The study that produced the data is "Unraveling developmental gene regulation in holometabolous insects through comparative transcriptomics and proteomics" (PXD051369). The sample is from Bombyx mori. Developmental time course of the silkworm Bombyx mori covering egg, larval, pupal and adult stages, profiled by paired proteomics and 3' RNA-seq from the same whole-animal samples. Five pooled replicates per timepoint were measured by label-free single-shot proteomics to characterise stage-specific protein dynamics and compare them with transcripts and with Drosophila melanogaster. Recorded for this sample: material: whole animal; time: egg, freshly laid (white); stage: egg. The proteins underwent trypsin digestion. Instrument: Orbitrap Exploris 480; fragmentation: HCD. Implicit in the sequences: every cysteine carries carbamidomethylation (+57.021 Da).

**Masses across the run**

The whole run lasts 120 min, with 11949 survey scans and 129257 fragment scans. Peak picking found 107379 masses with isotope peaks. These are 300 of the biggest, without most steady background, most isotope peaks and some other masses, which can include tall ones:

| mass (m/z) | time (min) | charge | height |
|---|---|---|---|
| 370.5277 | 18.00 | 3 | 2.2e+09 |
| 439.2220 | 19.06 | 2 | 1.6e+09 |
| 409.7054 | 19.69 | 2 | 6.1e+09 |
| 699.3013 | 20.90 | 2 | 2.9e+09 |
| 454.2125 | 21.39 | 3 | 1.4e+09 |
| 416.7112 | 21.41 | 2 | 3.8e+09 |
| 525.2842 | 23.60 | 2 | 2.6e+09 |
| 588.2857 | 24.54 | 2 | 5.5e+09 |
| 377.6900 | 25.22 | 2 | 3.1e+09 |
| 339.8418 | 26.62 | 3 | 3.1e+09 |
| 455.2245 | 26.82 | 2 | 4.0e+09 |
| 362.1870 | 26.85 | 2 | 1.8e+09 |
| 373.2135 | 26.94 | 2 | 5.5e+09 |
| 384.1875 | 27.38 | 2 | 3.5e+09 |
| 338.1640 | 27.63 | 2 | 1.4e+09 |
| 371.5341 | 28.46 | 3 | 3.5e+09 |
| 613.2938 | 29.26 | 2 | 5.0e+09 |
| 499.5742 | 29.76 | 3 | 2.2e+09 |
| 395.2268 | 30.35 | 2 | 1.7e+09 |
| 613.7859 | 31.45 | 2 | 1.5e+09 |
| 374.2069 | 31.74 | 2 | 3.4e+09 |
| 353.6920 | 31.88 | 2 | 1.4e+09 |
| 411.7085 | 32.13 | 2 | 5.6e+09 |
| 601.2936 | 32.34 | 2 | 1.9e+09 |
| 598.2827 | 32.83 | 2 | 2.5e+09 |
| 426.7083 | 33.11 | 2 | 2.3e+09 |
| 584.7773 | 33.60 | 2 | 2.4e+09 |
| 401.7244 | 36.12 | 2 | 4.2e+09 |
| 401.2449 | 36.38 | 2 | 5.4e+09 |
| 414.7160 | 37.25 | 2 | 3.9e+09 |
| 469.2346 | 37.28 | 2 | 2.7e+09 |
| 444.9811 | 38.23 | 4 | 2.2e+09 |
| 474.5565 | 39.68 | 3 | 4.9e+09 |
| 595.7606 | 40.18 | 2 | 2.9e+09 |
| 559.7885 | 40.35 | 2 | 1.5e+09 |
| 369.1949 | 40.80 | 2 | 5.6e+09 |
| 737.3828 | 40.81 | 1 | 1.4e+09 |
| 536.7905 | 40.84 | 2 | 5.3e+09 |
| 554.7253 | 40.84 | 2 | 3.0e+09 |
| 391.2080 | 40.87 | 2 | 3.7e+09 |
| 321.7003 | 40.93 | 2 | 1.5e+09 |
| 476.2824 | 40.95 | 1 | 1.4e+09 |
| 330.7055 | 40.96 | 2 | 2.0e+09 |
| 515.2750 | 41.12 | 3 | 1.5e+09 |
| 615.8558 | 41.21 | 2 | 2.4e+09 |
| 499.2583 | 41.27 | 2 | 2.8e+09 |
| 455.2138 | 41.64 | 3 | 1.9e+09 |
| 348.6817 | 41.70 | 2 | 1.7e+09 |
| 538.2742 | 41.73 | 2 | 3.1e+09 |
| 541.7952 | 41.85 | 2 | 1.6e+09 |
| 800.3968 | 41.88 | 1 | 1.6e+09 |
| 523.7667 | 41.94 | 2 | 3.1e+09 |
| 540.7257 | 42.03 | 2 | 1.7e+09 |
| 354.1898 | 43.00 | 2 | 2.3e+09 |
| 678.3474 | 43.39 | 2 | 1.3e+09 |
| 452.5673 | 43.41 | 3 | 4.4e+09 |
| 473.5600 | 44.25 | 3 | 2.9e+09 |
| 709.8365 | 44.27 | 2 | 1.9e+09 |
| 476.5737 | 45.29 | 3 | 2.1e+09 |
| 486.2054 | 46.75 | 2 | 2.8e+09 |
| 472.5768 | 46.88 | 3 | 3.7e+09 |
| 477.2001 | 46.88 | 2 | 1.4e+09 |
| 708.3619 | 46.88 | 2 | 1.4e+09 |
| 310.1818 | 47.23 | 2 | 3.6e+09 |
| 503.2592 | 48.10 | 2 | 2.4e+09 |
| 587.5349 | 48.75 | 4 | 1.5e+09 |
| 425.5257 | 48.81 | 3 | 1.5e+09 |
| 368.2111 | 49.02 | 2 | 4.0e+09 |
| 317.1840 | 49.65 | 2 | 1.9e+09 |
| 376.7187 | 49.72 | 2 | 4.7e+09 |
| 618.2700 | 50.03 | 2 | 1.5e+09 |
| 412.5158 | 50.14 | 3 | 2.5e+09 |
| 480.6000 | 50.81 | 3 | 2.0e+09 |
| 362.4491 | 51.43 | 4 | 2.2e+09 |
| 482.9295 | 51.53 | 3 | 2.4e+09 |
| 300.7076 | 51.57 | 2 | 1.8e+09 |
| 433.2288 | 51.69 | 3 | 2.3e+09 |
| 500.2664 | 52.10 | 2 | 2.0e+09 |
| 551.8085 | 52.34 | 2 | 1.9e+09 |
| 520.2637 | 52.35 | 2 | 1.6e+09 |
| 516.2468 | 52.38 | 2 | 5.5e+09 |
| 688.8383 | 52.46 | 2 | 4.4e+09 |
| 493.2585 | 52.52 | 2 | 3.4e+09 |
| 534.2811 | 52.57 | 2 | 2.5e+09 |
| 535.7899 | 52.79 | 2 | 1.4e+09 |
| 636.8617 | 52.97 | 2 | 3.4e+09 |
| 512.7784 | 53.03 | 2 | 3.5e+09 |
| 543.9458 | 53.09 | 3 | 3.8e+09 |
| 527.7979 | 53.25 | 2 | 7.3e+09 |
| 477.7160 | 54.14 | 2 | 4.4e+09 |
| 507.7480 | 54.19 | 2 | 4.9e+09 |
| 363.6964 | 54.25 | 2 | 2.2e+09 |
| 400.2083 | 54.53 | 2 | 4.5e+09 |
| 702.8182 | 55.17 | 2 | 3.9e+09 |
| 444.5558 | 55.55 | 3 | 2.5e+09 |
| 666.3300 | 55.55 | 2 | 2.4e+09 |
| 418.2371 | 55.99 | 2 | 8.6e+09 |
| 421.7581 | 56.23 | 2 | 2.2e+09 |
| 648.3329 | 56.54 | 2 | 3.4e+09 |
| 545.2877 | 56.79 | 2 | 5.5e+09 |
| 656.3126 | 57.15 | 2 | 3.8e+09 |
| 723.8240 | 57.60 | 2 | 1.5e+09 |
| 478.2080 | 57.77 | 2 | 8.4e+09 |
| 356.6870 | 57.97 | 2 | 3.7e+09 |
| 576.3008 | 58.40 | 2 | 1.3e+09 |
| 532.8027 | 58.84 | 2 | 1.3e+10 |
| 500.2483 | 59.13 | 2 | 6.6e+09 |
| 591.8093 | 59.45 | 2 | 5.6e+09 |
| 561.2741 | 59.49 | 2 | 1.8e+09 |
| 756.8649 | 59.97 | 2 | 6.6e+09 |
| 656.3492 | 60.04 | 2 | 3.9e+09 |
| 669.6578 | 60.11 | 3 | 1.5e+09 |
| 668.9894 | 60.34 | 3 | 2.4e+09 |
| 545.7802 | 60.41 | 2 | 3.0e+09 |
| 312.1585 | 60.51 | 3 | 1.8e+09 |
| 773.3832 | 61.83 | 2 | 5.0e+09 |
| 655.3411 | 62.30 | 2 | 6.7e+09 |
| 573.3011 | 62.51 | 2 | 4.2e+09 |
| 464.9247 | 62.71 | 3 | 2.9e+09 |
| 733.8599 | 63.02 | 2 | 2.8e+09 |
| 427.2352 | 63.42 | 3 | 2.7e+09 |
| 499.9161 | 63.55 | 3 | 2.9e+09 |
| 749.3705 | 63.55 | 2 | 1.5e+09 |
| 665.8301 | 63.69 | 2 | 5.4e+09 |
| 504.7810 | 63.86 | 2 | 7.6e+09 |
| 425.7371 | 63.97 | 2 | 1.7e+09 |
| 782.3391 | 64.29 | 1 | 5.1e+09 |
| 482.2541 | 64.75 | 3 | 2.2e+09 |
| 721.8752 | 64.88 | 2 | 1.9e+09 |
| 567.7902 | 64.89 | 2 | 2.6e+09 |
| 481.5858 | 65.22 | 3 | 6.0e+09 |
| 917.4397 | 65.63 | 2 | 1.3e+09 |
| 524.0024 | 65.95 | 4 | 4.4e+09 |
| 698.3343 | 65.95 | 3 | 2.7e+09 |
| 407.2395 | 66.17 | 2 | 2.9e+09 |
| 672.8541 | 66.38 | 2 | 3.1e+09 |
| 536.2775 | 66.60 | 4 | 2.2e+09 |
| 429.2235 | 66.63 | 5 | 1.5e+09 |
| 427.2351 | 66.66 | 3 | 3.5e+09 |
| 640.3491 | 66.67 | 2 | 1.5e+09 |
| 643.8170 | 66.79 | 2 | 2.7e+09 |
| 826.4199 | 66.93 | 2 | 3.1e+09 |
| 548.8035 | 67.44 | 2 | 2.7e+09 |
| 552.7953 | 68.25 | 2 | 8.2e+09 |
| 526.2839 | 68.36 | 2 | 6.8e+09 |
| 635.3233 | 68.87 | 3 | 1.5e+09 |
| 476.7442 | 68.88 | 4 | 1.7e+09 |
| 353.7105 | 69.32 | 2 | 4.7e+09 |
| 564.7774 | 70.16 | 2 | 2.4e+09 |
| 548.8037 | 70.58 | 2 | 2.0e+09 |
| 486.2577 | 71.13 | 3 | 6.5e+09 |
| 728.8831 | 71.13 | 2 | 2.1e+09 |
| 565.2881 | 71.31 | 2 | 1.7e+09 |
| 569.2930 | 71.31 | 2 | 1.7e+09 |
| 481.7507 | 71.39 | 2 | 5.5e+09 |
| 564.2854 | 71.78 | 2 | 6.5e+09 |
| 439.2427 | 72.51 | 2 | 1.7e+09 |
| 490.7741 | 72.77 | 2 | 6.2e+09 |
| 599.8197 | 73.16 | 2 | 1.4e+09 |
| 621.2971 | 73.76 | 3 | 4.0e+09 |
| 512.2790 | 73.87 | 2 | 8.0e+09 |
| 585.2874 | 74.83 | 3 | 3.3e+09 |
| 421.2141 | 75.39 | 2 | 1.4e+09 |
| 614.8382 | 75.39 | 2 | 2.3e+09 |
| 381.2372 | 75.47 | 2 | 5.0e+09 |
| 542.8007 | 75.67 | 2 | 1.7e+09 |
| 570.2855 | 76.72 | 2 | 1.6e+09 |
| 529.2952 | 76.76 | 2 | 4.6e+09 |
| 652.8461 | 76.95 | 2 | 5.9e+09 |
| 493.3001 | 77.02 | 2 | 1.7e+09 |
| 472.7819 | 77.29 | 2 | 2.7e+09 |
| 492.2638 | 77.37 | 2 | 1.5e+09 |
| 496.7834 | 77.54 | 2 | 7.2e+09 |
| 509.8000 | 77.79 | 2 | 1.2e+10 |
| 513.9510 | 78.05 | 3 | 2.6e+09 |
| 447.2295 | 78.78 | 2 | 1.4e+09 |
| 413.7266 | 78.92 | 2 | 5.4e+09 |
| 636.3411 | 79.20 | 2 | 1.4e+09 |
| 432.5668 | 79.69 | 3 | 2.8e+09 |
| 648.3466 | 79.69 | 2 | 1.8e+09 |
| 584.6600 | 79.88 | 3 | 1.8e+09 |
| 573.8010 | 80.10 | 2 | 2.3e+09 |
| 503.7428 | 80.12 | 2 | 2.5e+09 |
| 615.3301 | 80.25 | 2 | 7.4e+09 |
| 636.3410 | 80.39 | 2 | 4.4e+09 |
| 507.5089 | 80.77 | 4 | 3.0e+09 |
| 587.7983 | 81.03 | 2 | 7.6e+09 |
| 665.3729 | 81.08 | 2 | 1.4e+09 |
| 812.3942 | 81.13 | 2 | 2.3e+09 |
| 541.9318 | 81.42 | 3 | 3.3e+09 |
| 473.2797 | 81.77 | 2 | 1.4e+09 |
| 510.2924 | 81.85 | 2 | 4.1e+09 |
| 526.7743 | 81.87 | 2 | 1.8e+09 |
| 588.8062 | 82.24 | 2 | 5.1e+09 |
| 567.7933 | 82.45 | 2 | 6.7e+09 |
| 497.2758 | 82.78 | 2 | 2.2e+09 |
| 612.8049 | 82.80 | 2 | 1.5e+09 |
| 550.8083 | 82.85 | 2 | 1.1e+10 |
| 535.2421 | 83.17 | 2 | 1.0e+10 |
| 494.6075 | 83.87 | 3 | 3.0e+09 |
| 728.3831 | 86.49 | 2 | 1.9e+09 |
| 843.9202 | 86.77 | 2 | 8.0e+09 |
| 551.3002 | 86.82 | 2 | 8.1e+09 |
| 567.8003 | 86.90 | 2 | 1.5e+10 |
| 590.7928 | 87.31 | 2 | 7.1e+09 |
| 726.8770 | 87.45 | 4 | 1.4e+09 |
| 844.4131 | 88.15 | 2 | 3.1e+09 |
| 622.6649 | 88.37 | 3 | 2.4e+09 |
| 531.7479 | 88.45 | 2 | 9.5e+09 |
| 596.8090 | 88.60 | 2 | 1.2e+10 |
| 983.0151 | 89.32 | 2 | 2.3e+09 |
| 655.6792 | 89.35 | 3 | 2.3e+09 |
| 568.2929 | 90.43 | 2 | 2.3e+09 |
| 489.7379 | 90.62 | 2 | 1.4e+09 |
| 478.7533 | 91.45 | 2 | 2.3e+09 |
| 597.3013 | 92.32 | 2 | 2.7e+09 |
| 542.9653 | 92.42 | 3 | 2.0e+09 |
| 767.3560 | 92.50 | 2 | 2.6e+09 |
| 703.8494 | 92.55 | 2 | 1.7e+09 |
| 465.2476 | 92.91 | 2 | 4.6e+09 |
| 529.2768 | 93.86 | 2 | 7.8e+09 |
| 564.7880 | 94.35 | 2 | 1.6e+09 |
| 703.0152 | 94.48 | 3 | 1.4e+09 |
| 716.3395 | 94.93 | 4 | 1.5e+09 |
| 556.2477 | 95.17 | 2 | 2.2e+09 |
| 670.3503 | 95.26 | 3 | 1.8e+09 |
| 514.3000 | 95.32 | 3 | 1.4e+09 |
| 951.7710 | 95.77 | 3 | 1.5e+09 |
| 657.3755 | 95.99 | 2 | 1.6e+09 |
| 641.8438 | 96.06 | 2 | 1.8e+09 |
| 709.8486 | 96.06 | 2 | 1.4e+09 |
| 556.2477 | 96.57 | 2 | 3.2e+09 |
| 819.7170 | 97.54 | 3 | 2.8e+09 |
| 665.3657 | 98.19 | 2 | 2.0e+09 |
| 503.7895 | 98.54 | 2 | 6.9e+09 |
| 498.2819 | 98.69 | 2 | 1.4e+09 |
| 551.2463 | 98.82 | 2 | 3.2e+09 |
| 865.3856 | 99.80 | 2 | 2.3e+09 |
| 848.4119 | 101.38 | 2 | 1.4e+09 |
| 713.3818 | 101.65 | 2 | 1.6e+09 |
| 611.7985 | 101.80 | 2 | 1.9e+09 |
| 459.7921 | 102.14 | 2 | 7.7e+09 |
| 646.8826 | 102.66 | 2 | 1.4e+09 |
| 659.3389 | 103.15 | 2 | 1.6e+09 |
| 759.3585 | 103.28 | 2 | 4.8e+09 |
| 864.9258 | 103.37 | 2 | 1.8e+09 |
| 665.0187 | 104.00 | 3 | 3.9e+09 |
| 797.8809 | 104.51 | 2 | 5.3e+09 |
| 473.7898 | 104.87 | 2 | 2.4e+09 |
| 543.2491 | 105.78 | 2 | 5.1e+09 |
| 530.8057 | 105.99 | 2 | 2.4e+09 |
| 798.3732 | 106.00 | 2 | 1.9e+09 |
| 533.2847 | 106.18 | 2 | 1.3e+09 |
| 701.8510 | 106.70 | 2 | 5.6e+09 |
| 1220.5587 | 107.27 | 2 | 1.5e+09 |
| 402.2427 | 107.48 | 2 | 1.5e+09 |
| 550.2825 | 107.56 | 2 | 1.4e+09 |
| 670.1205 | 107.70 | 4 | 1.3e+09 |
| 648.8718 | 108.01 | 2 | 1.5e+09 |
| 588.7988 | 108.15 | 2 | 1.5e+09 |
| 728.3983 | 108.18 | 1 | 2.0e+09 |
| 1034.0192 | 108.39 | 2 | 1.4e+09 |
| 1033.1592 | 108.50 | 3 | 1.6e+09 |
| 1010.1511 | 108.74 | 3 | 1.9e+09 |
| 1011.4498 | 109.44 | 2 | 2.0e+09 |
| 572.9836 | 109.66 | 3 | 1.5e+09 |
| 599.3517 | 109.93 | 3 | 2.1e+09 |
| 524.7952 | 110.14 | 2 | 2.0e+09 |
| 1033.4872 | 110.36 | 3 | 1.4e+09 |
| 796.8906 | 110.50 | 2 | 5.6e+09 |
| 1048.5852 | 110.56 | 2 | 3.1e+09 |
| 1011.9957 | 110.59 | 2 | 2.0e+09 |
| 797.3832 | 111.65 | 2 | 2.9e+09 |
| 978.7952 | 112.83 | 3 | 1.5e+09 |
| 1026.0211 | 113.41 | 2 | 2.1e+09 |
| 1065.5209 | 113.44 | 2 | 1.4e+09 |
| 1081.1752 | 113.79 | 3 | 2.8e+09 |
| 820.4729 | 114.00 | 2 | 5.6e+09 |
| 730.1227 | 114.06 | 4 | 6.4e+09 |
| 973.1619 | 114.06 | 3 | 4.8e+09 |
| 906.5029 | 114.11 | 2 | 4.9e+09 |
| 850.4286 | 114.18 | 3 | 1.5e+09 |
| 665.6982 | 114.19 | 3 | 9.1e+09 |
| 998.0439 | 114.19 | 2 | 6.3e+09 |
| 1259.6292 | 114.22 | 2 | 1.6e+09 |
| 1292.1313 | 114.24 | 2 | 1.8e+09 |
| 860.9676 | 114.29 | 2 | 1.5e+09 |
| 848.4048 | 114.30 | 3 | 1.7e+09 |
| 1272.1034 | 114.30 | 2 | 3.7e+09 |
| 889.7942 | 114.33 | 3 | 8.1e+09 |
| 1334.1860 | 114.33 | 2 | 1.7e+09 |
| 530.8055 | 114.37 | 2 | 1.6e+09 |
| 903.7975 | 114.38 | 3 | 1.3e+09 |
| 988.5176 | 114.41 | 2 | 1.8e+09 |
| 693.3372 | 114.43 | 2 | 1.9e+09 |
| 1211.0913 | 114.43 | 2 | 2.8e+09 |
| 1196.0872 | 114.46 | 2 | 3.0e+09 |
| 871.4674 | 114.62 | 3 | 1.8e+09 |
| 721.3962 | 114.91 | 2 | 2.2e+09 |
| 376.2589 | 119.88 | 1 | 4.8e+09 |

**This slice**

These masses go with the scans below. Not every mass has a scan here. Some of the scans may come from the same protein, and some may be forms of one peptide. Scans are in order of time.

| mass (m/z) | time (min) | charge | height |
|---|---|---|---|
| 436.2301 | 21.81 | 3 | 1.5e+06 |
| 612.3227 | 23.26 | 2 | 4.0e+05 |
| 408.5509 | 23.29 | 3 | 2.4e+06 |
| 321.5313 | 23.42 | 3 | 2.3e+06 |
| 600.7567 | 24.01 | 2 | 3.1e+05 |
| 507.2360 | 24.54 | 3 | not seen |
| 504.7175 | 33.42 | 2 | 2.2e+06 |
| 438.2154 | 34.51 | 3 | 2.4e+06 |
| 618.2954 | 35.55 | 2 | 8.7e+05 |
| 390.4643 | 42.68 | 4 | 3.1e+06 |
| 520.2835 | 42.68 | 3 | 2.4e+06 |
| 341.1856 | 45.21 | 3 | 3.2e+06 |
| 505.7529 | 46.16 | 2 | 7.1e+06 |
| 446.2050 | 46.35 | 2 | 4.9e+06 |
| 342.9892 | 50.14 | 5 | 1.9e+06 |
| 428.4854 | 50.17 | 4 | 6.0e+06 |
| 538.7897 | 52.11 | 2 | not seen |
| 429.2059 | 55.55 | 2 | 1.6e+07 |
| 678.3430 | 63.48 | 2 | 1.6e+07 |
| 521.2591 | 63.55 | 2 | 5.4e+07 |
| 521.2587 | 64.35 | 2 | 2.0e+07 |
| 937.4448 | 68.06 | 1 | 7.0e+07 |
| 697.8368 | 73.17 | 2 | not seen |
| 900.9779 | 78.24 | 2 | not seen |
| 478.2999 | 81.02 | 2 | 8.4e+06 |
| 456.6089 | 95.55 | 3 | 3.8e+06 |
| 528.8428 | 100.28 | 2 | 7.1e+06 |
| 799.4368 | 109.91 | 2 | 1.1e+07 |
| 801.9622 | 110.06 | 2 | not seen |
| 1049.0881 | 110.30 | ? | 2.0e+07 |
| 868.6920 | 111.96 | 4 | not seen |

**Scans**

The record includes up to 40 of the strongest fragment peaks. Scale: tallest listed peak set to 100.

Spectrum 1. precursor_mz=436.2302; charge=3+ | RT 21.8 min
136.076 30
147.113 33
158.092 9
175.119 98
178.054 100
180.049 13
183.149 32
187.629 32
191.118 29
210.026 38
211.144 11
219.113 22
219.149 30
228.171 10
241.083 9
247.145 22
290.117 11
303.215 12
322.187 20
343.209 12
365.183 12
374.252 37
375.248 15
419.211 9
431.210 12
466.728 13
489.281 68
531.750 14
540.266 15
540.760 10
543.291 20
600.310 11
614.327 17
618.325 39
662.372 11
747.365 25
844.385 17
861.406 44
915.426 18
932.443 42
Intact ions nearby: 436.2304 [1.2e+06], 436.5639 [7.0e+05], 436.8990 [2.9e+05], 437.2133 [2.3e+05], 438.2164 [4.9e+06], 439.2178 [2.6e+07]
Assignment: KVFANEEDAKR (confident, 99%)
From: Microsomal glutathione S-transferase 1 (A0A8R2QXR5)
Fragment matches:
ion	m/z
y1 +R	175.119
y2 +K	303.215
y3 +A	374.252
y3^2	187.629
y4 +D	489.281
y5 +E	618.325
y6 +E	747.365
y7 +N	861.406
y7^2	431.210
y8 +A	932.443
y8^2	466.728
y9^2 +F	540.266
b2 +KV	228.171
y1-NH3	158.092
y5-H2O	600.310
y6-H2O^2	365.183
y7-NH3	844.385
y9-NH3^2	531.750
b2-NH3	211.144
b5-NH3	543.291
b8-H2O	915.426
int FA-CO	191.118
int FA	219.113
int VF-CO	219.149
int VF	247.145

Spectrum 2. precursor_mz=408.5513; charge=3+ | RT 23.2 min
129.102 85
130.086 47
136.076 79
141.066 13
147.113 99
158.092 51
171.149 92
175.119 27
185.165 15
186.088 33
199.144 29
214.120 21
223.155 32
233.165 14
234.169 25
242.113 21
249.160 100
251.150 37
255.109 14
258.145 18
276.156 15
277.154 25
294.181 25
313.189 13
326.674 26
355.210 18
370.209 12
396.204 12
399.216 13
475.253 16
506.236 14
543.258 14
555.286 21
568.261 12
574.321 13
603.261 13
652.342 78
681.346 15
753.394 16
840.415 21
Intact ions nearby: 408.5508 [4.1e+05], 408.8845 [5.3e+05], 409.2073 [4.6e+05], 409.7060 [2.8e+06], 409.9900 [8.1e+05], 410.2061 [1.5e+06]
Assignment: VVNASTPAEHAK (confident, 99%)
From: GMP synthase (glutamine-hydrolyzing) (A0A8R1WHW2)
Fragment matches:
ion	m/z
y1 +K	147.113
y3 +HA	355.210
y5 +AE	555.286
y6 +P	652.342
y6^2	326.674
y7 +T	753.394
y8 +S	840.415
b2 +VV	199.144
b3 +N	313.189
y1-H2O	129.102
y1-NH3	130.086
a2	171.149
int PAEHA	506.236

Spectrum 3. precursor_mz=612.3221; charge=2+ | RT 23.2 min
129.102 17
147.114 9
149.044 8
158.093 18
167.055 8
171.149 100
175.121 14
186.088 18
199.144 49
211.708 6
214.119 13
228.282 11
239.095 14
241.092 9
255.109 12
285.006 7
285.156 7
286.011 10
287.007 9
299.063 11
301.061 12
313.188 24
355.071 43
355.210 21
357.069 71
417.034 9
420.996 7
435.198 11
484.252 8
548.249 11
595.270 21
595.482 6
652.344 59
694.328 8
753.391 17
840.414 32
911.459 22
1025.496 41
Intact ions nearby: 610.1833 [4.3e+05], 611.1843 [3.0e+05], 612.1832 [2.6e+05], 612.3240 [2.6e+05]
Same neutral mass as scan 2, at another charge and at about the same time. Recurring here: that scan's b2, b3, y1, y3, y6, y7 and y8.
Assignment: VVNASTPAEHAK (confident, 99%)
From: GMP synthase (glutamine-hydrolyzing) (A0A8R1WHW2)
Fragment matches:
ion	m/z
y1 +K	147.114
y3 +HA	355.210
y4 +E	484.252
y6 +PA	652.344
y7 +T	753.391
y8 +S	840.414
y9 +A	911.459
y10 +N	1025.496
b2 +VV	199.144
b3 +N	313.188
y1-H2O	129.102
a2	171.149
int NA-CO	158.093
int NA	186.088
int VN	214.119
int VNA	285.156
int PAEH	435.198

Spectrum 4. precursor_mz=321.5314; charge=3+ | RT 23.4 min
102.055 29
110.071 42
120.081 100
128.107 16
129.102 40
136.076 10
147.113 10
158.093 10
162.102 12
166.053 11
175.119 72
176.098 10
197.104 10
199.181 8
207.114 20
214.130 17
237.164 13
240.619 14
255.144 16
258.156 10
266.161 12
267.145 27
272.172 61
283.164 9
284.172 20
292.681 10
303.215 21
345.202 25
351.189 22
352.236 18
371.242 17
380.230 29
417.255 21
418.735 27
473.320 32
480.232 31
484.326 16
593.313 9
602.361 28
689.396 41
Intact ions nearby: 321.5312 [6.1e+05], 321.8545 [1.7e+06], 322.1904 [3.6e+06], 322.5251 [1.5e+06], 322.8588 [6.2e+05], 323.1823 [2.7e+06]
Assignment: unassigned

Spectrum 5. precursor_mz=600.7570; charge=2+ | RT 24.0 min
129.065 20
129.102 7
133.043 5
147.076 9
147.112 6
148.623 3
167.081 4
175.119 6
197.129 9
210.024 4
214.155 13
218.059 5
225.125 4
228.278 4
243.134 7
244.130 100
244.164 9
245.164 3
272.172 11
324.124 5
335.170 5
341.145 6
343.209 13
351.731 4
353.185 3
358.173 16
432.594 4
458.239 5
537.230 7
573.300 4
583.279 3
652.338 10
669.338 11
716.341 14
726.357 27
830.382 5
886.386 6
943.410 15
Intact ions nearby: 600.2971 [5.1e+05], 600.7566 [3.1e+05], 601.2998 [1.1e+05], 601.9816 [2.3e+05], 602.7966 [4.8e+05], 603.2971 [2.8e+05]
Assignment: GAEGCGPNDAPR (confident, 99%)
From: DNA mismatch repair protein (A0A8R2AKF3)
Fragment matches:
ion	m/z
y1 +R	175.119
y2 +P	272.172
y3 +A	343.209
y4 +D	458.239
y6 +PN	669.338
y6^2	335.170
y7 +G	726.357
y8 +C	886.386
y9 +G	943.410
b2 +GA	129.065
immonium C(cam)	133.043

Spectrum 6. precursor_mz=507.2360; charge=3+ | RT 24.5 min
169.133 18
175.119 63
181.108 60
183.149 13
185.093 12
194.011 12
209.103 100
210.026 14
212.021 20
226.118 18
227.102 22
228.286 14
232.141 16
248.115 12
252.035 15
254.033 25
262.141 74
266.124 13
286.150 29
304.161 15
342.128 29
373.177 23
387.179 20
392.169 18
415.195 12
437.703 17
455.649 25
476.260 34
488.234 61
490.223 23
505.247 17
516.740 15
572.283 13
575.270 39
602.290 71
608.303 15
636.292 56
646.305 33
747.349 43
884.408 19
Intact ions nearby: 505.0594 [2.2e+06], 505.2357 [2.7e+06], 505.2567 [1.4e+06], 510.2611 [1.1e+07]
Assignment: HAGPLCHTASPEDK (confident, 99%)
From: GMP synthase (glutamine-hydrolyzing) (A0A8R1WHW2)
Fragment matches:
ion	m/z
y2 +DK	262.141
y4 +PE	488.234
y5 +S	575.270
y6 +A	646.305
y7 +T	747.349
y8 +H	884.408
b2 +HA	209.103
b3 +G	266.124
b5 +PL	476.260
b6 +C	636.292
b7^2 +H	387.179
b8^2 +T	437.703
b10^2 +AS	516.740
y3-H2O	373.177
b3-H2O	248.115
a2	181.108
int SP	185.093
int AGP	226.118
int PE	227.102
int PED	342.128

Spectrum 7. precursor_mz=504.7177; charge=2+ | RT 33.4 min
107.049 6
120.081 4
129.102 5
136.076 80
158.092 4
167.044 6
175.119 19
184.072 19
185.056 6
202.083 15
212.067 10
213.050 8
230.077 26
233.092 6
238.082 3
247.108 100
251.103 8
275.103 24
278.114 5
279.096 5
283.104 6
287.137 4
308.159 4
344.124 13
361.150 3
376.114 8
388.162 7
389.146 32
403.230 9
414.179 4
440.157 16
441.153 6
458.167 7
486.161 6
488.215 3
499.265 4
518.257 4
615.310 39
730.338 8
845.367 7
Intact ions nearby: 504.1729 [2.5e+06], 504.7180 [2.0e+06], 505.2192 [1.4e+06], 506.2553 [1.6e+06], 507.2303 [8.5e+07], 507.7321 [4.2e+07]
Assignment: YDDPDVER (confident, 99%)
From: Microsomal glutathione S-transferase 1 (A0A8R2QXR5)
Fragment matches:
ion	m/z
y1 +R	175.119
y3 +VE	403.230
y4 +D	518.257
y5 +P	615.310
y5^2	308.159
y6 +D	730.338
y7 +D	845.367
b2 +YD	279.096
y1-NH3	158.092
y2-NH3	287.137
y7-H2O^2	414.179
b3-H2O	376.114
a2	251.103
immonium Y	136.076

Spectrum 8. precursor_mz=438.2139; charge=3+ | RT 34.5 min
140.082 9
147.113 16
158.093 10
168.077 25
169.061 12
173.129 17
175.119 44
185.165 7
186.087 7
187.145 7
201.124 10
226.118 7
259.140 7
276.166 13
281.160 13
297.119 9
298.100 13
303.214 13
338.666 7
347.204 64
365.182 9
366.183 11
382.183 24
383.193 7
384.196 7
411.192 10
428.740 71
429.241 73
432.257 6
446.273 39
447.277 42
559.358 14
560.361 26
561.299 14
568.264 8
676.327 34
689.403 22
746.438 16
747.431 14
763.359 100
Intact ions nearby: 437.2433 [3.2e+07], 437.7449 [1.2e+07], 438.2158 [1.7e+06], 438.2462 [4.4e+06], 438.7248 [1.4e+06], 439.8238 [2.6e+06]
Assignment: LPQQDFHDNAK (tentative, 60%); or something else (tentative, 40%)
From: Serpin-4A (692644, Q6Q2D6), if the peptide is right
Fragment matches:
ion	m/z
y1 +K	147.113
y6^2	366.183
y2-NH3	201.124

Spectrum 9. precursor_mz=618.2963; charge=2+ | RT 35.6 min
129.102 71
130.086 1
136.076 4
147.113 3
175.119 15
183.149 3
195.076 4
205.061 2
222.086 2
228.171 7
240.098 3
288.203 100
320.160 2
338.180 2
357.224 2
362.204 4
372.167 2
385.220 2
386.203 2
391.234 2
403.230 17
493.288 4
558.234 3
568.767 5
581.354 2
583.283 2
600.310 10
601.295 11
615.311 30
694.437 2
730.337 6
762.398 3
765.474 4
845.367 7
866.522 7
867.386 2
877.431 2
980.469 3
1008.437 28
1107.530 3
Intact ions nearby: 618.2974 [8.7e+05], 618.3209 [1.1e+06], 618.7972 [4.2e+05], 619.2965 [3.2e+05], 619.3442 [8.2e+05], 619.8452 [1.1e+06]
Relative to scan 7, this peptide measures about 227.16 Da heavier. The peaks in common include that scan's y1, y3, y5, y6 and y7.
Assignment: VKYDDPDVER (confident, 99%)
From: Microsomal glutathione S-transferase 1 (A0A8R2QXR5)
Fragment matches:
ion	m/z
y1 +R	175.119
y3 +VE	403.230
y5 +PD	615.311
y6 +D	730.337
y7 +D	845.367
y9^2 +KY	568.767
b2 +VK	228.171
b3 +Y	391.234
y3-H2O	385.220
y3-NH3	386.203
immonium Y	136.076
Looks chimeric with: KVMDASEISQK/2 at m/z 618.32, with y1 147.113, y3 362.204, y7 762.398, y8 877.431, y10 1107.530

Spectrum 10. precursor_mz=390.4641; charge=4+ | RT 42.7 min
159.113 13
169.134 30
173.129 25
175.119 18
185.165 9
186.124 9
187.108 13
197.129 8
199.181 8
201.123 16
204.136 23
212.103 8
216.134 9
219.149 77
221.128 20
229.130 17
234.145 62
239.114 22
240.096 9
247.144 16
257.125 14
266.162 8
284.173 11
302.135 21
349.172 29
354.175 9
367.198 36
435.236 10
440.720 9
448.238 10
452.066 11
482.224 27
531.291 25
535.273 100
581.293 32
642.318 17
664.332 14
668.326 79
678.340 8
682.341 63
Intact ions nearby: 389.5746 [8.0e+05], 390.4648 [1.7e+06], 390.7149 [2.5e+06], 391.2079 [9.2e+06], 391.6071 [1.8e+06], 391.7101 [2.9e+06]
Assignment: QQPVLLTHGDSVHK (fairly confident, 90%)
From: GMP synthase (glutamine-hydrolyzing) (A0A8R1WHW2)
Fragment matches:
ion	m/z
y2 +HK	284.173
y6	642.318
y8^2 +TH	440.720
b2 +QQ	257.125
b3 +P	354.175
y2-H2O	266.162
b2-H2O	239.114
b2-NH3	240.096
b4-H2O	435.236
a2	229.130

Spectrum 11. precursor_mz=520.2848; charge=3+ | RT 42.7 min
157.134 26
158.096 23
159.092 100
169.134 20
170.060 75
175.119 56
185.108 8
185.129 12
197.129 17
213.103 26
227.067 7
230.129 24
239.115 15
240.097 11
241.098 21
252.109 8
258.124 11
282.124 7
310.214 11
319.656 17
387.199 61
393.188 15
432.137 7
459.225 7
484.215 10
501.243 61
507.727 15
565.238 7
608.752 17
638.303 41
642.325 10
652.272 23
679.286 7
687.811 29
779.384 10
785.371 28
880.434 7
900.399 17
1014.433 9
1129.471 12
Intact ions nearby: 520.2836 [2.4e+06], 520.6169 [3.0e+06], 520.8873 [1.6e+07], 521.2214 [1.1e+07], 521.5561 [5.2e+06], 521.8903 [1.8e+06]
Assignment: QQPVLLTHGDSVHK (tentative, 60%); or something else (tentative, 40%)
From: GMP synthase (glutamine-hydrolyzing) (A0A8R1WHW2), if the peptide is right
Fragment matches:
ion	m/z
y6	642.325
y7 +H	779.384
y8 +T	880.434
b2-H2O	239.115
b2-NH3	240.097
Looks chimeric with: WASSDNDFHNPDR/3 at m/z 520.89, with y1 175.119, b2 258.124, y3 387.199, y4 501.243, y5 638.303, y6 785.371, y7 900.399, y8 1014.433, y9 1129.471

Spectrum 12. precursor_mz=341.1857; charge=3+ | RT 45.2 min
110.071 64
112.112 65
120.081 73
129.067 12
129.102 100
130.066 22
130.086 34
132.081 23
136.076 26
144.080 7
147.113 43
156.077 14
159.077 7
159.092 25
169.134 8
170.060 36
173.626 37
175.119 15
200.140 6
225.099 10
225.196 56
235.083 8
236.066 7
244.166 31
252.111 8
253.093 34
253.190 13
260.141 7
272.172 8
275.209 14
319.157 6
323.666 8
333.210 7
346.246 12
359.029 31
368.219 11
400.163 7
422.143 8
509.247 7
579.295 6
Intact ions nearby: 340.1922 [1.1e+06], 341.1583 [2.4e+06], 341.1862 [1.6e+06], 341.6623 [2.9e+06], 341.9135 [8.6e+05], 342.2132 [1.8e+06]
Assignment: KKQQM[+15.9949]TNK (tentative, 45%); or GAARYGALDK (doubtful, 15%); or something else (tentative, 40%)
More than one peptide fits the precursor and some of the fragments.
From: Trichohyalin-plectin-homology domain-containing protein (A0A8R2M8S1), if the peptide is right
Fragment matches under the best match:
ion	m/z
y1 +K	147.113
y4 +M[+15.9949]TN	509.247
y5^2 +Q	319.157
b2^2 +KK	129.102
y1-NH3	130.086

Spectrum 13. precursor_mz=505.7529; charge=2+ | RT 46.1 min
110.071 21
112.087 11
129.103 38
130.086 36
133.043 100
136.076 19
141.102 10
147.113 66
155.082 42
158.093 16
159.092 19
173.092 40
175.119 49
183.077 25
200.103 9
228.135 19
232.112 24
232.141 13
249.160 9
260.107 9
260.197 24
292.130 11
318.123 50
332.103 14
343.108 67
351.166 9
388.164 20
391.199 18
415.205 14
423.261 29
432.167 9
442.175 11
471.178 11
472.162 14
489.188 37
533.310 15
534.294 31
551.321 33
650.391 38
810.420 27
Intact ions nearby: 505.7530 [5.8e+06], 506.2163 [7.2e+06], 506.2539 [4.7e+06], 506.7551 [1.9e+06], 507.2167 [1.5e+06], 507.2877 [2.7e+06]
Assignment: EACVQYIK (confident, 99%)
From: GMP synthase (glutamine-hydrolyzing) (A0A8R1WHW2)
Fragment matches:
ion	m/z
y1 +K	147.113
y2 +I	260.197
y3 +Y	423.261
y4 +Q	551.321
y5 +V	650.391
y6 +C	810.420
y1-H2O	129.103
y1-NH3	130.086
y4-H2O	533.310
y4-NH3	534.294
b2-H2O	183.077
b3-H2O	343.108
b4-H2O	442.175
a2	173.092
int VQ	228.135
int CV-CO	232.112
int CV	260.107
int QY	292.130
int CVQ	388.164
int VQY	391.199
immonium C(cam)	133.043
immonium Y	136.076

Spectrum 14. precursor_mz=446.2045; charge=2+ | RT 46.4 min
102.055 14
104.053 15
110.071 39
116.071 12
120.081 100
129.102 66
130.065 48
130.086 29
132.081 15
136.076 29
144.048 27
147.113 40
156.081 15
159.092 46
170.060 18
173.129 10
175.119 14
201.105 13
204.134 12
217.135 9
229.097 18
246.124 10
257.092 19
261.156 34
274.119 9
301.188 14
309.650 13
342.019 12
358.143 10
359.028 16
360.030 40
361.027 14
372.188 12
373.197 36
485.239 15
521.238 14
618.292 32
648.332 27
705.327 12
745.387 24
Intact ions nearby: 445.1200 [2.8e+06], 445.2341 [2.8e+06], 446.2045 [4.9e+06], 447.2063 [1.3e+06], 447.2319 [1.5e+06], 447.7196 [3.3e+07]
Assignment: WSPMENK (confident, 99%)
From: Actin-related protein 2/3 complex subunit (sop2, Q5S745)
Fragment matches:
ion	m/z
y1 +K	147.113
y2 +N	261.156
y4 +ME	521.238
y5 +P	618.292
y5^2	309.650
y6 +S	705.327
b2 +WS	274.119
y1-H2O	129.102
y1-NH3	130.086
y3-H2O	372.188
a2	246.124
int PME	358.143
immonium E	102.055
immonium M	104.053
immonium W	159.092

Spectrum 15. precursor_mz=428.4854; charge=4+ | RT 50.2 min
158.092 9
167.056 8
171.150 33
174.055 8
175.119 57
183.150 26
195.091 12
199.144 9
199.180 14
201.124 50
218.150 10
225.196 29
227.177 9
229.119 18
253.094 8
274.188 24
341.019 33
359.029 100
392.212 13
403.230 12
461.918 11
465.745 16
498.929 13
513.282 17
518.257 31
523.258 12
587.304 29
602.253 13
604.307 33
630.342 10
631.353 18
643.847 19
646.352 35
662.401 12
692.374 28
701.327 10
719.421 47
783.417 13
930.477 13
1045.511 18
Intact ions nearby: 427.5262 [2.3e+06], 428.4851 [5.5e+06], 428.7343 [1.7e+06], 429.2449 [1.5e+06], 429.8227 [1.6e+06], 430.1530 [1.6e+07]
Assignment: VVEPLKDFHKDEVR (confident, 99%)
From: GMP synthase (glutamine-hydrolyzing) (A0A8R1WHW2)
Fragment matches:
ion	m/z
y1 +R	175.119
y2 +V	274.188
y3 +E	403.230
y4 +D	518.257
y5 +K	646.352
y6 +H	783.417
y6^2	392.212
y7 +F	930.477
y7^2	465.745
y8 +D	1045.511
y8^2	523.258
y9^2 +K	587.304
y10^2 +L	643.847
y11^2 +P	692.374
y11^3	461.918
b2 +VV	199.144
y1-NH3	158.092
a2	171.150
int VE-CO	201.124
int VE	229.119

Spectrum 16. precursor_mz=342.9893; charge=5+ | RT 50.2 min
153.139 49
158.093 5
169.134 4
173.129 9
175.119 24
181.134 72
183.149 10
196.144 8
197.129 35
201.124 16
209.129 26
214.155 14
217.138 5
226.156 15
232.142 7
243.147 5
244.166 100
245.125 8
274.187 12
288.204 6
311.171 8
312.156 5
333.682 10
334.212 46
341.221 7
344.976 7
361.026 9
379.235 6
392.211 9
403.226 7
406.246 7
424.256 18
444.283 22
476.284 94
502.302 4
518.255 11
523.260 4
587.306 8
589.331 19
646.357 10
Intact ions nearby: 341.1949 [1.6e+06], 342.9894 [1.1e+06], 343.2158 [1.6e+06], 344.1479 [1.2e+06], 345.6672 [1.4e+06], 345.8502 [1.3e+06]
The same neutral mass as scan 15, at another charge and at about the same time. Recurring here: that scan's y1, y2, y3, y4, y5, y6^2, y8^2 and y9^2.
Assignment: VVEPLKDFHKDEVR (confident, 99%)
From: GMP synthase (glutamine-hydrolyzing) (A0A8R1WHW2)
Fragment matches:
ion	m/z
y1 +R	175.119
y2 +V	274.187
y3 +E	403.226
y4 +D	518.255
y5 +K	646.357
y6^2 +H	392.211
y8^2 +DF	523.260
y9^2 +K	587.306
y1-NH3	158.093
b2-H2O	181.134

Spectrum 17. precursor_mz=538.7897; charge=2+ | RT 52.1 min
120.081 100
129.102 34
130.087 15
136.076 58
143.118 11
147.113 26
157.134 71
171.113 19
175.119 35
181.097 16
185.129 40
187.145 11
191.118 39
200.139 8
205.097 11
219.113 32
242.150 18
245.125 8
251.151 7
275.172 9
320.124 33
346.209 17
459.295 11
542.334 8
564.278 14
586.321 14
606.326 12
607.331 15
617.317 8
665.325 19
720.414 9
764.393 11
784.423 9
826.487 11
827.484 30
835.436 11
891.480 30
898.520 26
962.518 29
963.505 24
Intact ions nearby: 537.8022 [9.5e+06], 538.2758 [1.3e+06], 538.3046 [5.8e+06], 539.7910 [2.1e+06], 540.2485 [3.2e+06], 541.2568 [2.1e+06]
Assignment: LGAAVTPYER (confident, 99%)
From: Large subunit GTPase 1 homolog (101742911, A0A8R1WPF4)
Fragment matches:
ion	m/z
y1 +R	175.119
y4 +PYE	564.278
y5 +T	665.325
y6 +V	764.393
y7 +A	835.436
b2 +LG	171.113
b3 +A	242.150
a2	143.118
immonium Y	136.076

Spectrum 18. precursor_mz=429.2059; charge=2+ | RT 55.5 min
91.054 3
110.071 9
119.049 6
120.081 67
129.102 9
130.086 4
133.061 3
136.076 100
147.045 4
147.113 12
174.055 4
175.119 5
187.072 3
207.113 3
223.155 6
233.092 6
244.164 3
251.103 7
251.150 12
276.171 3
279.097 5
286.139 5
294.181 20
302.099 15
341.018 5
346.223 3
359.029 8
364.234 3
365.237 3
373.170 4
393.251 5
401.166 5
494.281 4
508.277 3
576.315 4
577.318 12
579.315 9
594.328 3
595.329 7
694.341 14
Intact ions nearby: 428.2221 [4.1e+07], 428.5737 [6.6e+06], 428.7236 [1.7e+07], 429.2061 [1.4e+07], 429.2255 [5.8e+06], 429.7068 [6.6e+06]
Assignment: YDADVFK (confident, 99%)
From: GMP synthase (glutamine-hydrolyzing) (A0A8R1WHW2)
Fragment matches:
ion	m/z
y1 +K	147.113
y2 +F	294.181
y3 +V	393.251
y4 +D	508.277
y5 +A	579.315
y6 +D	694.341
b2 +YD	279.097
y1-H2O	129.102
y1-NH3	130.086
y2-H2O	276.171
a2	251.103
int DA	187.072
int ADV	286.139
int DAD	302.099
int DADV	401.166
immonium F	120.081
immonium Y	136.076

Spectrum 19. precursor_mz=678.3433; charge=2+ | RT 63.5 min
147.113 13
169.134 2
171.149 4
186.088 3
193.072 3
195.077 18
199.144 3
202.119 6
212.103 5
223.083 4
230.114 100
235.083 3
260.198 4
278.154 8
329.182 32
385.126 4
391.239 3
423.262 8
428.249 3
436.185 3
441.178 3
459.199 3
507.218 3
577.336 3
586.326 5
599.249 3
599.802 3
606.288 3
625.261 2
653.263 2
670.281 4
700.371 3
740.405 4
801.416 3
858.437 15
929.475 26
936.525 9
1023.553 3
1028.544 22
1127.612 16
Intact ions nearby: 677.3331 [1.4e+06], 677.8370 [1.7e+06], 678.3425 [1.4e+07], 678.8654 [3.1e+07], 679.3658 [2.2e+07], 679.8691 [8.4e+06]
Assignment: unknown

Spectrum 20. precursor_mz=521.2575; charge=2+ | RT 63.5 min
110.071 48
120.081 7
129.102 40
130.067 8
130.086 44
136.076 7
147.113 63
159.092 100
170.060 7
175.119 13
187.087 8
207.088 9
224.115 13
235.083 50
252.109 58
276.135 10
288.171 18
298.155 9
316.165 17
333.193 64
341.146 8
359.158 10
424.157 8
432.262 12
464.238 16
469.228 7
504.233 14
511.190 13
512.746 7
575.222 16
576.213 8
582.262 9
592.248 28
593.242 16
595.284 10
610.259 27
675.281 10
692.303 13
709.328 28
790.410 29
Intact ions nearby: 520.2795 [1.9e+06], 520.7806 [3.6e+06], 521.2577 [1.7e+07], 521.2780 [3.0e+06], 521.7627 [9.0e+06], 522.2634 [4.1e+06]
Assignment: GHGKDDREK (tentative, 40%); or GGHKDDREK (doubtful, 35%); or something else (doubtful, 25%)
The peaks leave doubt about the order of one residue pair.
From: G-protein coupled receptors family 3 profile domain-containing protein (A0A8R2C4Y7), if the peptide is right
Fragment matches under the best match:
ion	m/z
y1 +K	147.113
y3 +RE	432.262
y6 +KDD	790.410
b3 +GHG	252.109
b6 +KDD	610.259
y1-H2O	129.102
y1-NH3	130.086
b6-H2O	592.248
a3	224.115
a6	582.262
p-NH3^2	512.746
int KDD	359.158
immonium H	110.071

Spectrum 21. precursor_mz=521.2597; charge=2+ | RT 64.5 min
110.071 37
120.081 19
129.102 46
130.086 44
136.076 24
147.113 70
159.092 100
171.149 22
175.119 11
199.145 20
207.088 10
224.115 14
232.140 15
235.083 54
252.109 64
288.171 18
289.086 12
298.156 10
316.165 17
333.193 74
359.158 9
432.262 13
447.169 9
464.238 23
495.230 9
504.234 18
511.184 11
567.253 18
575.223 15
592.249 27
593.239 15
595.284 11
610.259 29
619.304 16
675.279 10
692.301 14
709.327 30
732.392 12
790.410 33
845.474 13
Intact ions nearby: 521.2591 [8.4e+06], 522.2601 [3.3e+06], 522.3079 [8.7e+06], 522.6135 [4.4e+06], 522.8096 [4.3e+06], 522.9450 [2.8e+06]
Assignment: GHGKDDREK (tentative, 45%); or GGHKDDREK (doubtful, 35%); or something else (doubtful, 20%)
The peaks leave doubt about the order of one residue pair.
From: G-protein coupled receptors family 3 profile domain-containing protein (A0A8R2C4Y7), if the peptide is right
Fragment matches under the best match:
ion	m/z
y1 +K	147.113
y3 +RE	432.262
y6 +KDD	790.410
b3 +GHG	252.109
b5 +KD	495.230
b6 +D	610.259
y1-H2O	129.102
y1-NH3	130.086
b6-H2O	592.249
b6-NH3	593.239
a3	224.115
int KDD	359.158
immonium H	110.071

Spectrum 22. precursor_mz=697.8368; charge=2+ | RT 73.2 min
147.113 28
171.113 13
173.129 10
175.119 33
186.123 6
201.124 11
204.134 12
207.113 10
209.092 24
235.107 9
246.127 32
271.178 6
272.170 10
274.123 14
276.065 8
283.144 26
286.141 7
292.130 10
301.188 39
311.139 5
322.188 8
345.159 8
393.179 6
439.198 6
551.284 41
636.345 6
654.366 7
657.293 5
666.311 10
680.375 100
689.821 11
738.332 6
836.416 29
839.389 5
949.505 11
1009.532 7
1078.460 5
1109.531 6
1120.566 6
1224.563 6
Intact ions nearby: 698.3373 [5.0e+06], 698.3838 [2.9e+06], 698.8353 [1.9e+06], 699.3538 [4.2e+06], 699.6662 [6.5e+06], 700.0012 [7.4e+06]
Assignment: VADCLGLDPSGYK (confident, 98%)
From: DNA polymerase (A0A8R2GDM4)
Fragment matches:
ion	m/z
y1 +K	147.113
y5	551.284
y6 +D	666.311
y8 +GL	836.416
y9 +L	949.505
y10 +C	1109.531
y11 +D	1224.563
b2 +VA	171.113
b3 +D	286.141

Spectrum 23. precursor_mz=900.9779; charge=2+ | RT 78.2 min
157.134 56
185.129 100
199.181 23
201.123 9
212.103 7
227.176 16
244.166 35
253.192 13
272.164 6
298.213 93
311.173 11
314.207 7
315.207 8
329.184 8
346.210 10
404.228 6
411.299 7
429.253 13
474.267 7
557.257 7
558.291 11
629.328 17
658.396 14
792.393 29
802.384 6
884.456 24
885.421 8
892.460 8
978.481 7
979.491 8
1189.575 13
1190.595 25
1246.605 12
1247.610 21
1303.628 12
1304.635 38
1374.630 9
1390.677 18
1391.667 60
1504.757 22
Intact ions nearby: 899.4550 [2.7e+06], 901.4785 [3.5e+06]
Assignment: AIIISGGPNSVYAENAPK (confident, 99%)
From: GMP synthase (glutamine-hydrolyzing) (A0A8R1WHW2)
Fragment matches:
ion	m/z
y2 +PK	244.166
y3 +A	315.207
y4 +N	429.253
y5 +E	558.291
y6 +A	629.328
y7 +Y	792.393
y9 +SV	978.481
y11 +PN	1189.575
y12 +G	1246.605
y13 +G	1303.628
y14 +S	1390.677
b2 +AI	185.129
b3 +I	298.213
b4 +I	411.299
a2	157.134
p-NH3^2	892.460
int II-CO	199.181
int IS	201.123
int PN	212.103
int II	227.176
int IIS	314.207
y9 M+1	979.491

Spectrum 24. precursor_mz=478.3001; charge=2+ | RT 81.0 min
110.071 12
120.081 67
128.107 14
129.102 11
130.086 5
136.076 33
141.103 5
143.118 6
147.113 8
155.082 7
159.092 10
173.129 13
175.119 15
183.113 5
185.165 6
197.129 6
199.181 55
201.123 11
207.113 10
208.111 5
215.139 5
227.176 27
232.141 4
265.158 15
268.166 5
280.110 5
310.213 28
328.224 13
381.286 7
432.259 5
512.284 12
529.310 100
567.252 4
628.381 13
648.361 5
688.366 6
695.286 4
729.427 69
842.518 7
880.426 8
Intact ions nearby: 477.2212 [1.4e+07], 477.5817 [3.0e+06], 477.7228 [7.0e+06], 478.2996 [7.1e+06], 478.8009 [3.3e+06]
Assignment: LLTVPGISR (confident, 99%)
From: GMP synthase (glutamine-hydrolyzing) (A0A8R1WHW2)
Fragment matches:
ion	m/z
y1 +R	175.119
y4 +GIS	432.259
y5 +P	529.310
y5^2	265.158
y6 +V	628.381
y7 +T	729.427
y8 +L	842.518
b2 +LL	227.176
b3 +T	328.224
y5-NH3	512.284
b3-H2O	310.213
a2	199.181
int PG	155.082
int TV-CO	173.129
int TV-H2O	183.113
int VP	197.129
int TV	201.123
int LT	215.139
int PGI	268.166

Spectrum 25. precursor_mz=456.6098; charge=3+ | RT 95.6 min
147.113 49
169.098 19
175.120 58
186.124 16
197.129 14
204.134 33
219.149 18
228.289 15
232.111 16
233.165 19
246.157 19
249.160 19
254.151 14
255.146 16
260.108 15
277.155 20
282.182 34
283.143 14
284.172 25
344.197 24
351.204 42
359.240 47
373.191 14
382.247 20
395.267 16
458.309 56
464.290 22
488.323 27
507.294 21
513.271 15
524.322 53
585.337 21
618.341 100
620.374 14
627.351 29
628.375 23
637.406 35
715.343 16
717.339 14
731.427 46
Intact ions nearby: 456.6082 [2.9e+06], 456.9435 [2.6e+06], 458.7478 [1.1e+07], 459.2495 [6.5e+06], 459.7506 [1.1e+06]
Assignment: FVKPGVIYLFGK (fairly confident, 95%)
From: DNA polymerase (A0A8R2GDM4)
Fragment matches:
ion	m/z
y1 +K	147.113
y2 +G	204.134
y3 +F	351.204
y4 +L	464.290
y5 +Y	627.351
y2-H2O	186.124
a2	219.149
Looks chimeric with: KNPALILCVLAR/3 at m/z 456.61, with y1 175.120, y2 246.157, y3 359.240, y4 458.309, b5 524.322, y5 618.341, b6 637.406, y6 731.427

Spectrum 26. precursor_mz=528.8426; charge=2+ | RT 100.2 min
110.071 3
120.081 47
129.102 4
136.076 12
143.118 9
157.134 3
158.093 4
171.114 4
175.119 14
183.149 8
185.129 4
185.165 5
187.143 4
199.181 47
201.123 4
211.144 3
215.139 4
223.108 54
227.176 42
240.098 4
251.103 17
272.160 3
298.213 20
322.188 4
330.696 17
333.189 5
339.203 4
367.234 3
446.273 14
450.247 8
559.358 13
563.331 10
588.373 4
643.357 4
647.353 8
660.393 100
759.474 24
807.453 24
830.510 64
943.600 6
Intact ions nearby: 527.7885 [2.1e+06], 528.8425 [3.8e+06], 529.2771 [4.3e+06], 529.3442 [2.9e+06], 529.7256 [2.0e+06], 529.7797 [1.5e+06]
Assignment: LLAVTILTGR (confident, 99%)
From: Microsomal glutathione S-transferase 1 (A0A8R2QXR5)
Fragment matches:
ion	m/z
y1 +R	175.119
y3 +TG	333.189
y4 +L	446.273
y5 +I	559.358
y7 +VT	759.474
y8 +A	830.510
y9 +L	943.600
b2 +LL	227.176
b3 +A	298.213
y1-NH3	158.093
a2	199.181
int AV-CO	143.118
int LA-CO	157.134
int AV	171.114
int LA	185.129
int TI-CO	187.143
int VT	201.123
int TI	215.139
int AVT	272.160

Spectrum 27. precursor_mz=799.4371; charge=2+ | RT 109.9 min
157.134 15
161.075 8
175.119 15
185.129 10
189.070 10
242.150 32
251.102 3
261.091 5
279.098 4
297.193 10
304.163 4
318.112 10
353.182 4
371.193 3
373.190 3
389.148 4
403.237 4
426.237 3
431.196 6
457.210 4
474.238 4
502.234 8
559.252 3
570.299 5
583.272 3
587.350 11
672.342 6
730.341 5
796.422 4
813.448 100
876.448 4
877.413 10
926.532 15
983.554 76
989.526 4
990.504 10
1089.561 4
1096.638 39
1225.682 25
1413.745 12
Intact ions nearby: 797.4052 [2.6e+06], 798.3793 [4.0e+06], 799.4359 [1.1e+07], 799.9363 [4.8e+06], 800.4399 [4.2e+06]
Assignment: ALGMELGLPEALVER (confident, 99%)
From: GMP synthase (glutamine-hydrolyzing) (A0A8R1WHW2)
Fragment matches:
ion	m/z
y1 +R	175.119
y2 +E	304.163
y5 +ALV	587.350
y7 +PE	813.448
y8 +L	926.532
y9 +G	983.554
y10 +L	1096.638
y11 +E	1225.682
y13 +GM	1413.745
b2 +AL	185.129
b3 +G	242.150
b4 +M	373.190
b5 +E	502.234
b7 +LG	672.342
y7-NH3	796.422
a2	157.134
a5	474.238
int GM-CO	161.075
int GM	189.070
int ME	261.091
int GME	318.112
int LGME	431.196

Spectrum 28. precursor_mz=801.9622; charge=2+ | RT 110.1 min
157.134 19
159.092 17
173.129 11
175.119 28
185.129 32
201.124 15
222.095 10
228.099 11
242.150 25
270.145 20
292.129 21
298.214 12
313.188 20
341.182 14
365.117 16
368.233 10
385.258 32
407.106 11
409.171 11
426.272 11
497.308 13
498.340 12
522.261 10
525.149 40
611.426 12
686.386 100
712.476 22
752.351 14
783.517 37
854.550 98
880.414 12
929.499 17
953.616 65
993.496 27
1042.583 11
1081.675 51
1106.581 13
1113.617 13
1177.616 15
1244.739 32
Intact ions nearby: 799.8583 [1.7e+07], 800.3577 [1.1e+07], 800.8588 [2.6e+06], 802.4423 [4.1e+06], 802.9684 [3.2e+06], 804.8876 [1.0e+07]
Assignment: ISSAYQVAATLLPIR (confident, 99%)
From: GMP synthase (glutamine-hydrolyzing) (A0A8R1WHW2)
Fragment matches:
ion	m/z
y1 +R	175.119
y3 +PI	385.258
y4 +L	498.340
y5 +L	611.426
y6 +T	712.476
y7 +A	783.517
y8 +A	854.550
y9 +V	953.616
y10 +Q	1081.675
y11 +Y	1244.739
b2 +IS	201.124
b5 +SAY	522.261
y3-NH3	368.233
b3-H2O	270.145
b4-H2O	341.182
a2	173.129
int VAA	242.150
int YQ	292.129
int SSAY	409.171

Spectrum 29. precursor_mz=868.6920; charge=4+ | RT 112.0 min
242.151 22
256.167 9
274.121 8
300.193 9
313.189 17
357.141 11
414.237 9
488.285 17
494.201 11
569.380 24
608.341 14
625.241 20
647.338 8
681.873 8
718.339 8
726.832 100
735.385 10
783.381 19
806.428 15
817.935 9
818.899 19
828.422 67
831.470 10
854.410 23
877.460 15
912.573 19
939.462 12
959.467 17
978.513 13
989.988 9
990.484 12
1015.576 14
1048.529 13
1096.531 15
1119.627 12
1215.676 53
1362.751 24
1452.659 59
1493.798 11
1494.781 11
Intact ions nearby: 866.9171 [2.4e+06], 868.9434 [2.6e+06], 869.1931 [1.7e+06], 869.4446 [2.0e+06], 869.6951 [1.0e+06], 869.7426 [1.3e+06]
Assignment: SIVLRPFVTSDFMTGLAALPGSDHMPQDVVDR (fairly confident, 90%)
From: GMP synthase (glutamine-hydrolyzing) (A0A8R1WHW2)
Fragment matches:
ion	m/z
y4	488.285
y7 +PQD	828.422
y8 +M	959.467
y9 +H	1096.531
y13	1452.659
y13^2	726.832
y14^2 +L	783.381
y15^2 +A	818.899
y16^2 +A	854.410
y18^2 +GL	939.462
y19^2 +T	989.988
b3 +SIV	300.193
b5 +LR	569.380
b8 +PFV	912.573
b11 +TSD	1215.676
b11^2	608.341
b12 +F	1362.751
b12^2	681.873
b13 +M	1493.798
int GLA	242.151
int LAA	256.167
int GLAA	313.189
int PGSD	357.141
int PGSDH	494.201
int PGSDHM	625.241
y19^2 M+1	990.484

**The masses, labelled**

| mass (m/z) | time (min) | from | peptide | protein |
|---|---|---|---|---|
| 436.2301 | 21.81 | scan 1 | KVFANEEDAKR | Microsomal glutathione S-transferase 1 (A0A8R2QXR5) |
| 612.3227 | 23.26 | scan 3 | VVNASTPAEHAK | GMP synthase (glutamine-hydrolyzing) (A0A8R1WHW2) |
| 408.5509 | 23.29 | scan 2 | VVNASTPAEHAK | GMP synthase (glutamine-hydrolyzing) (A0A8R1WHW2) |
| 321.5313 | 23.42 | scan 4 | not assigned | - |
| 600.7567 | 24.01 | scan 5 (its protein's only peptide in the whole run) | GAEGCGPNDAPR | DNA mismatch repair protein (A0A8R2AKF3) (rests on one peptide) |
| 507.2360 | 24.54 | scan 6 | HAGPLCHTASPEDK | GMP synthase (glutamine-hydrolyzing) (A0A8R1WHW2) |
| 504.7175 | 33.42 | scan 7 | YDDPDVER | Microsomal glutathione S-transferase 1 (A0A8R2QXR5) |
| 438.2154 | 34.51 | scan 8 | LPQQDFHDNAK (uncertain) | Serpin-4A (Q6Q2D6), if the peptide is right |
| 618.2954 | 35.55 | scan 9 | VKYDDPDVER | Microsomal glutathione S-transferase 1 (A0A8R2QXR5) |
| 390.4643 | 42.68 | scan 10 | QQPVLLTHGDSVHK | GMP synthase (glutamine-hydrolyzing) (A0A8R1WHW2) |
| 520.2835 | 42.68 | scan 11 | QQPVLLTHGDSVHK (uncertain) | GMP synthase (glutamine-hydrolyzing) (A0A8R1WHW2), if the peptide is right |
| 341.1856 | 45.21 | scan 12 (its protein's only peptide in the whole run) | KKQQM[+15.9949]TNK (only a guess) | Trichohyalin-plectin-homology domain-containing protein (A0A8R2M8S1), if the peptide is right (rests on one peptide) |
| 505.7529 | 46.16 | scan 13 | EACVQYIK | GMP synthase (glutamine-hydrolyzing) (A0A8R1WHW2) |
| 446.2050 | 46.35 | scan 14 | WSPMENK | sop2 |
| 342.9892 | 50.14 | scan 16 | VVEPLKDFHKDEVR | GMP synthase (glutamine-hydrolyzing) (A0A8R1WHW2) |
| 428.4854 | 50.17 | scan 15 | VVEPLKDFHKDEVR | GMP synthase (glutamine-hydrolyzing) (A0A8R1WHW2) |
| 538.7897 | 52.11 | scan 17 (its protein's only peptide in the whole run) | LGAAVTPYER | Large subunit GTPase 1 homolog (A0A8R1WPF4) (rests on one peptide) |
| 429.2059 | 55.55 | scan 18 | YDADVFK | GMP synthase (glutamine-hydrolyzing) (A0A8R1WHW2) |
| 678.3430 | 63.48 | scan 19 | not assigned | - |
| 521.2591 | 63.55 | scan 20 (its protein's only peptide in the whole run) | GHGKDDREK (only a guess) | G-protein coupled receptors family 3 profile domain-containing protein (A0A8R2C4Y7), if the peptide is right (rests on one peptide) |
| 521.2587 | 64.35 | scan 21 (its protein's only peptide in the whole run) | GHGKDDREK (only a guess) | G-protein coupled receptors family 3 profile domain-containing protein (A0A8R2C4Y7), if the peptide is right (rests on one peptide) |
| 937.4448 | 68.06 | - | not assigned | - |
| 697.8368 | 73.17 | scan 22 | VADCLGLDPSGYK | DNA polymerase (A0A8R2GDM4) |
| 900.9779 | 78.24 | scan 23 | AIIISGGPNSVYAENAPK | GMP synthase (glutamine-hydrolyzing) (A0A8R1WHW2) |
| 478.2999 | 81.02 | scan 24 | LLTVPGISR | GMP synthase (glutamine-hydrolyzing) (A0A8R1WHW2) |
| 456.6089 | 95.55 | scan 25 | FVKPGVIYLFGK | DNA polymerase (A0A8R2GDM4) |
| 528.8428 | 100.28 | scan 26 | LLAVTILTGR | Microsomal glutathione S-transferase 1 (A0A8R2QXR5) |
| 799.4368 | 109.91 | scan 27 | ALGMELGLPEALVER | GMP synthase (glutamine-hydrolyzing) (A0A8R1WHW2) |
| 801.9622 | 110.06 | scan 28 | ISSAYQVAATLLPIR | GMP synthase (glutamine-hydrolyzing) (A0A8R1WHW2) |
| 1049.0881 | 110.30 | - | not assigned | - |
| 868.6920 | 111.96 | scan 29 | SIVLRPFVTSDFMTGLAALPGSDHMPQDVVDR | GMP synthase (glutamine-hydrolyzing) (A0A8R1WHW2) |

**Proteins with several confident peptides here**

- Scans 1, 7, 9 and 26: 4 peptides of Microsomal glutathione S-transferase 1 (A0A8R2QXR5). These scans cover residues 25-34, 40-50 and 55-64 of its 150 residues.
- Scans 2, 3, 6, 10, 13, 15, 16, 18, 23, 24, 27, 28 and 29: 11 peptides of GMP synthase (glutamine-hydrolyzing) (A0A8R1WHW2). These scans cover residues 66-90, 141-154, 220-227, 316-329, 400-428, 479-490, 494-508, 628-659 and 664-672 of its 688 residues. Scan 11 may belong here too.
- Scans 22 and 25: 2 peptides of DNA polymerase (A0A8R2GDM4). These scans cover residues 372-383 and 1254-1266 of its 1498 residues.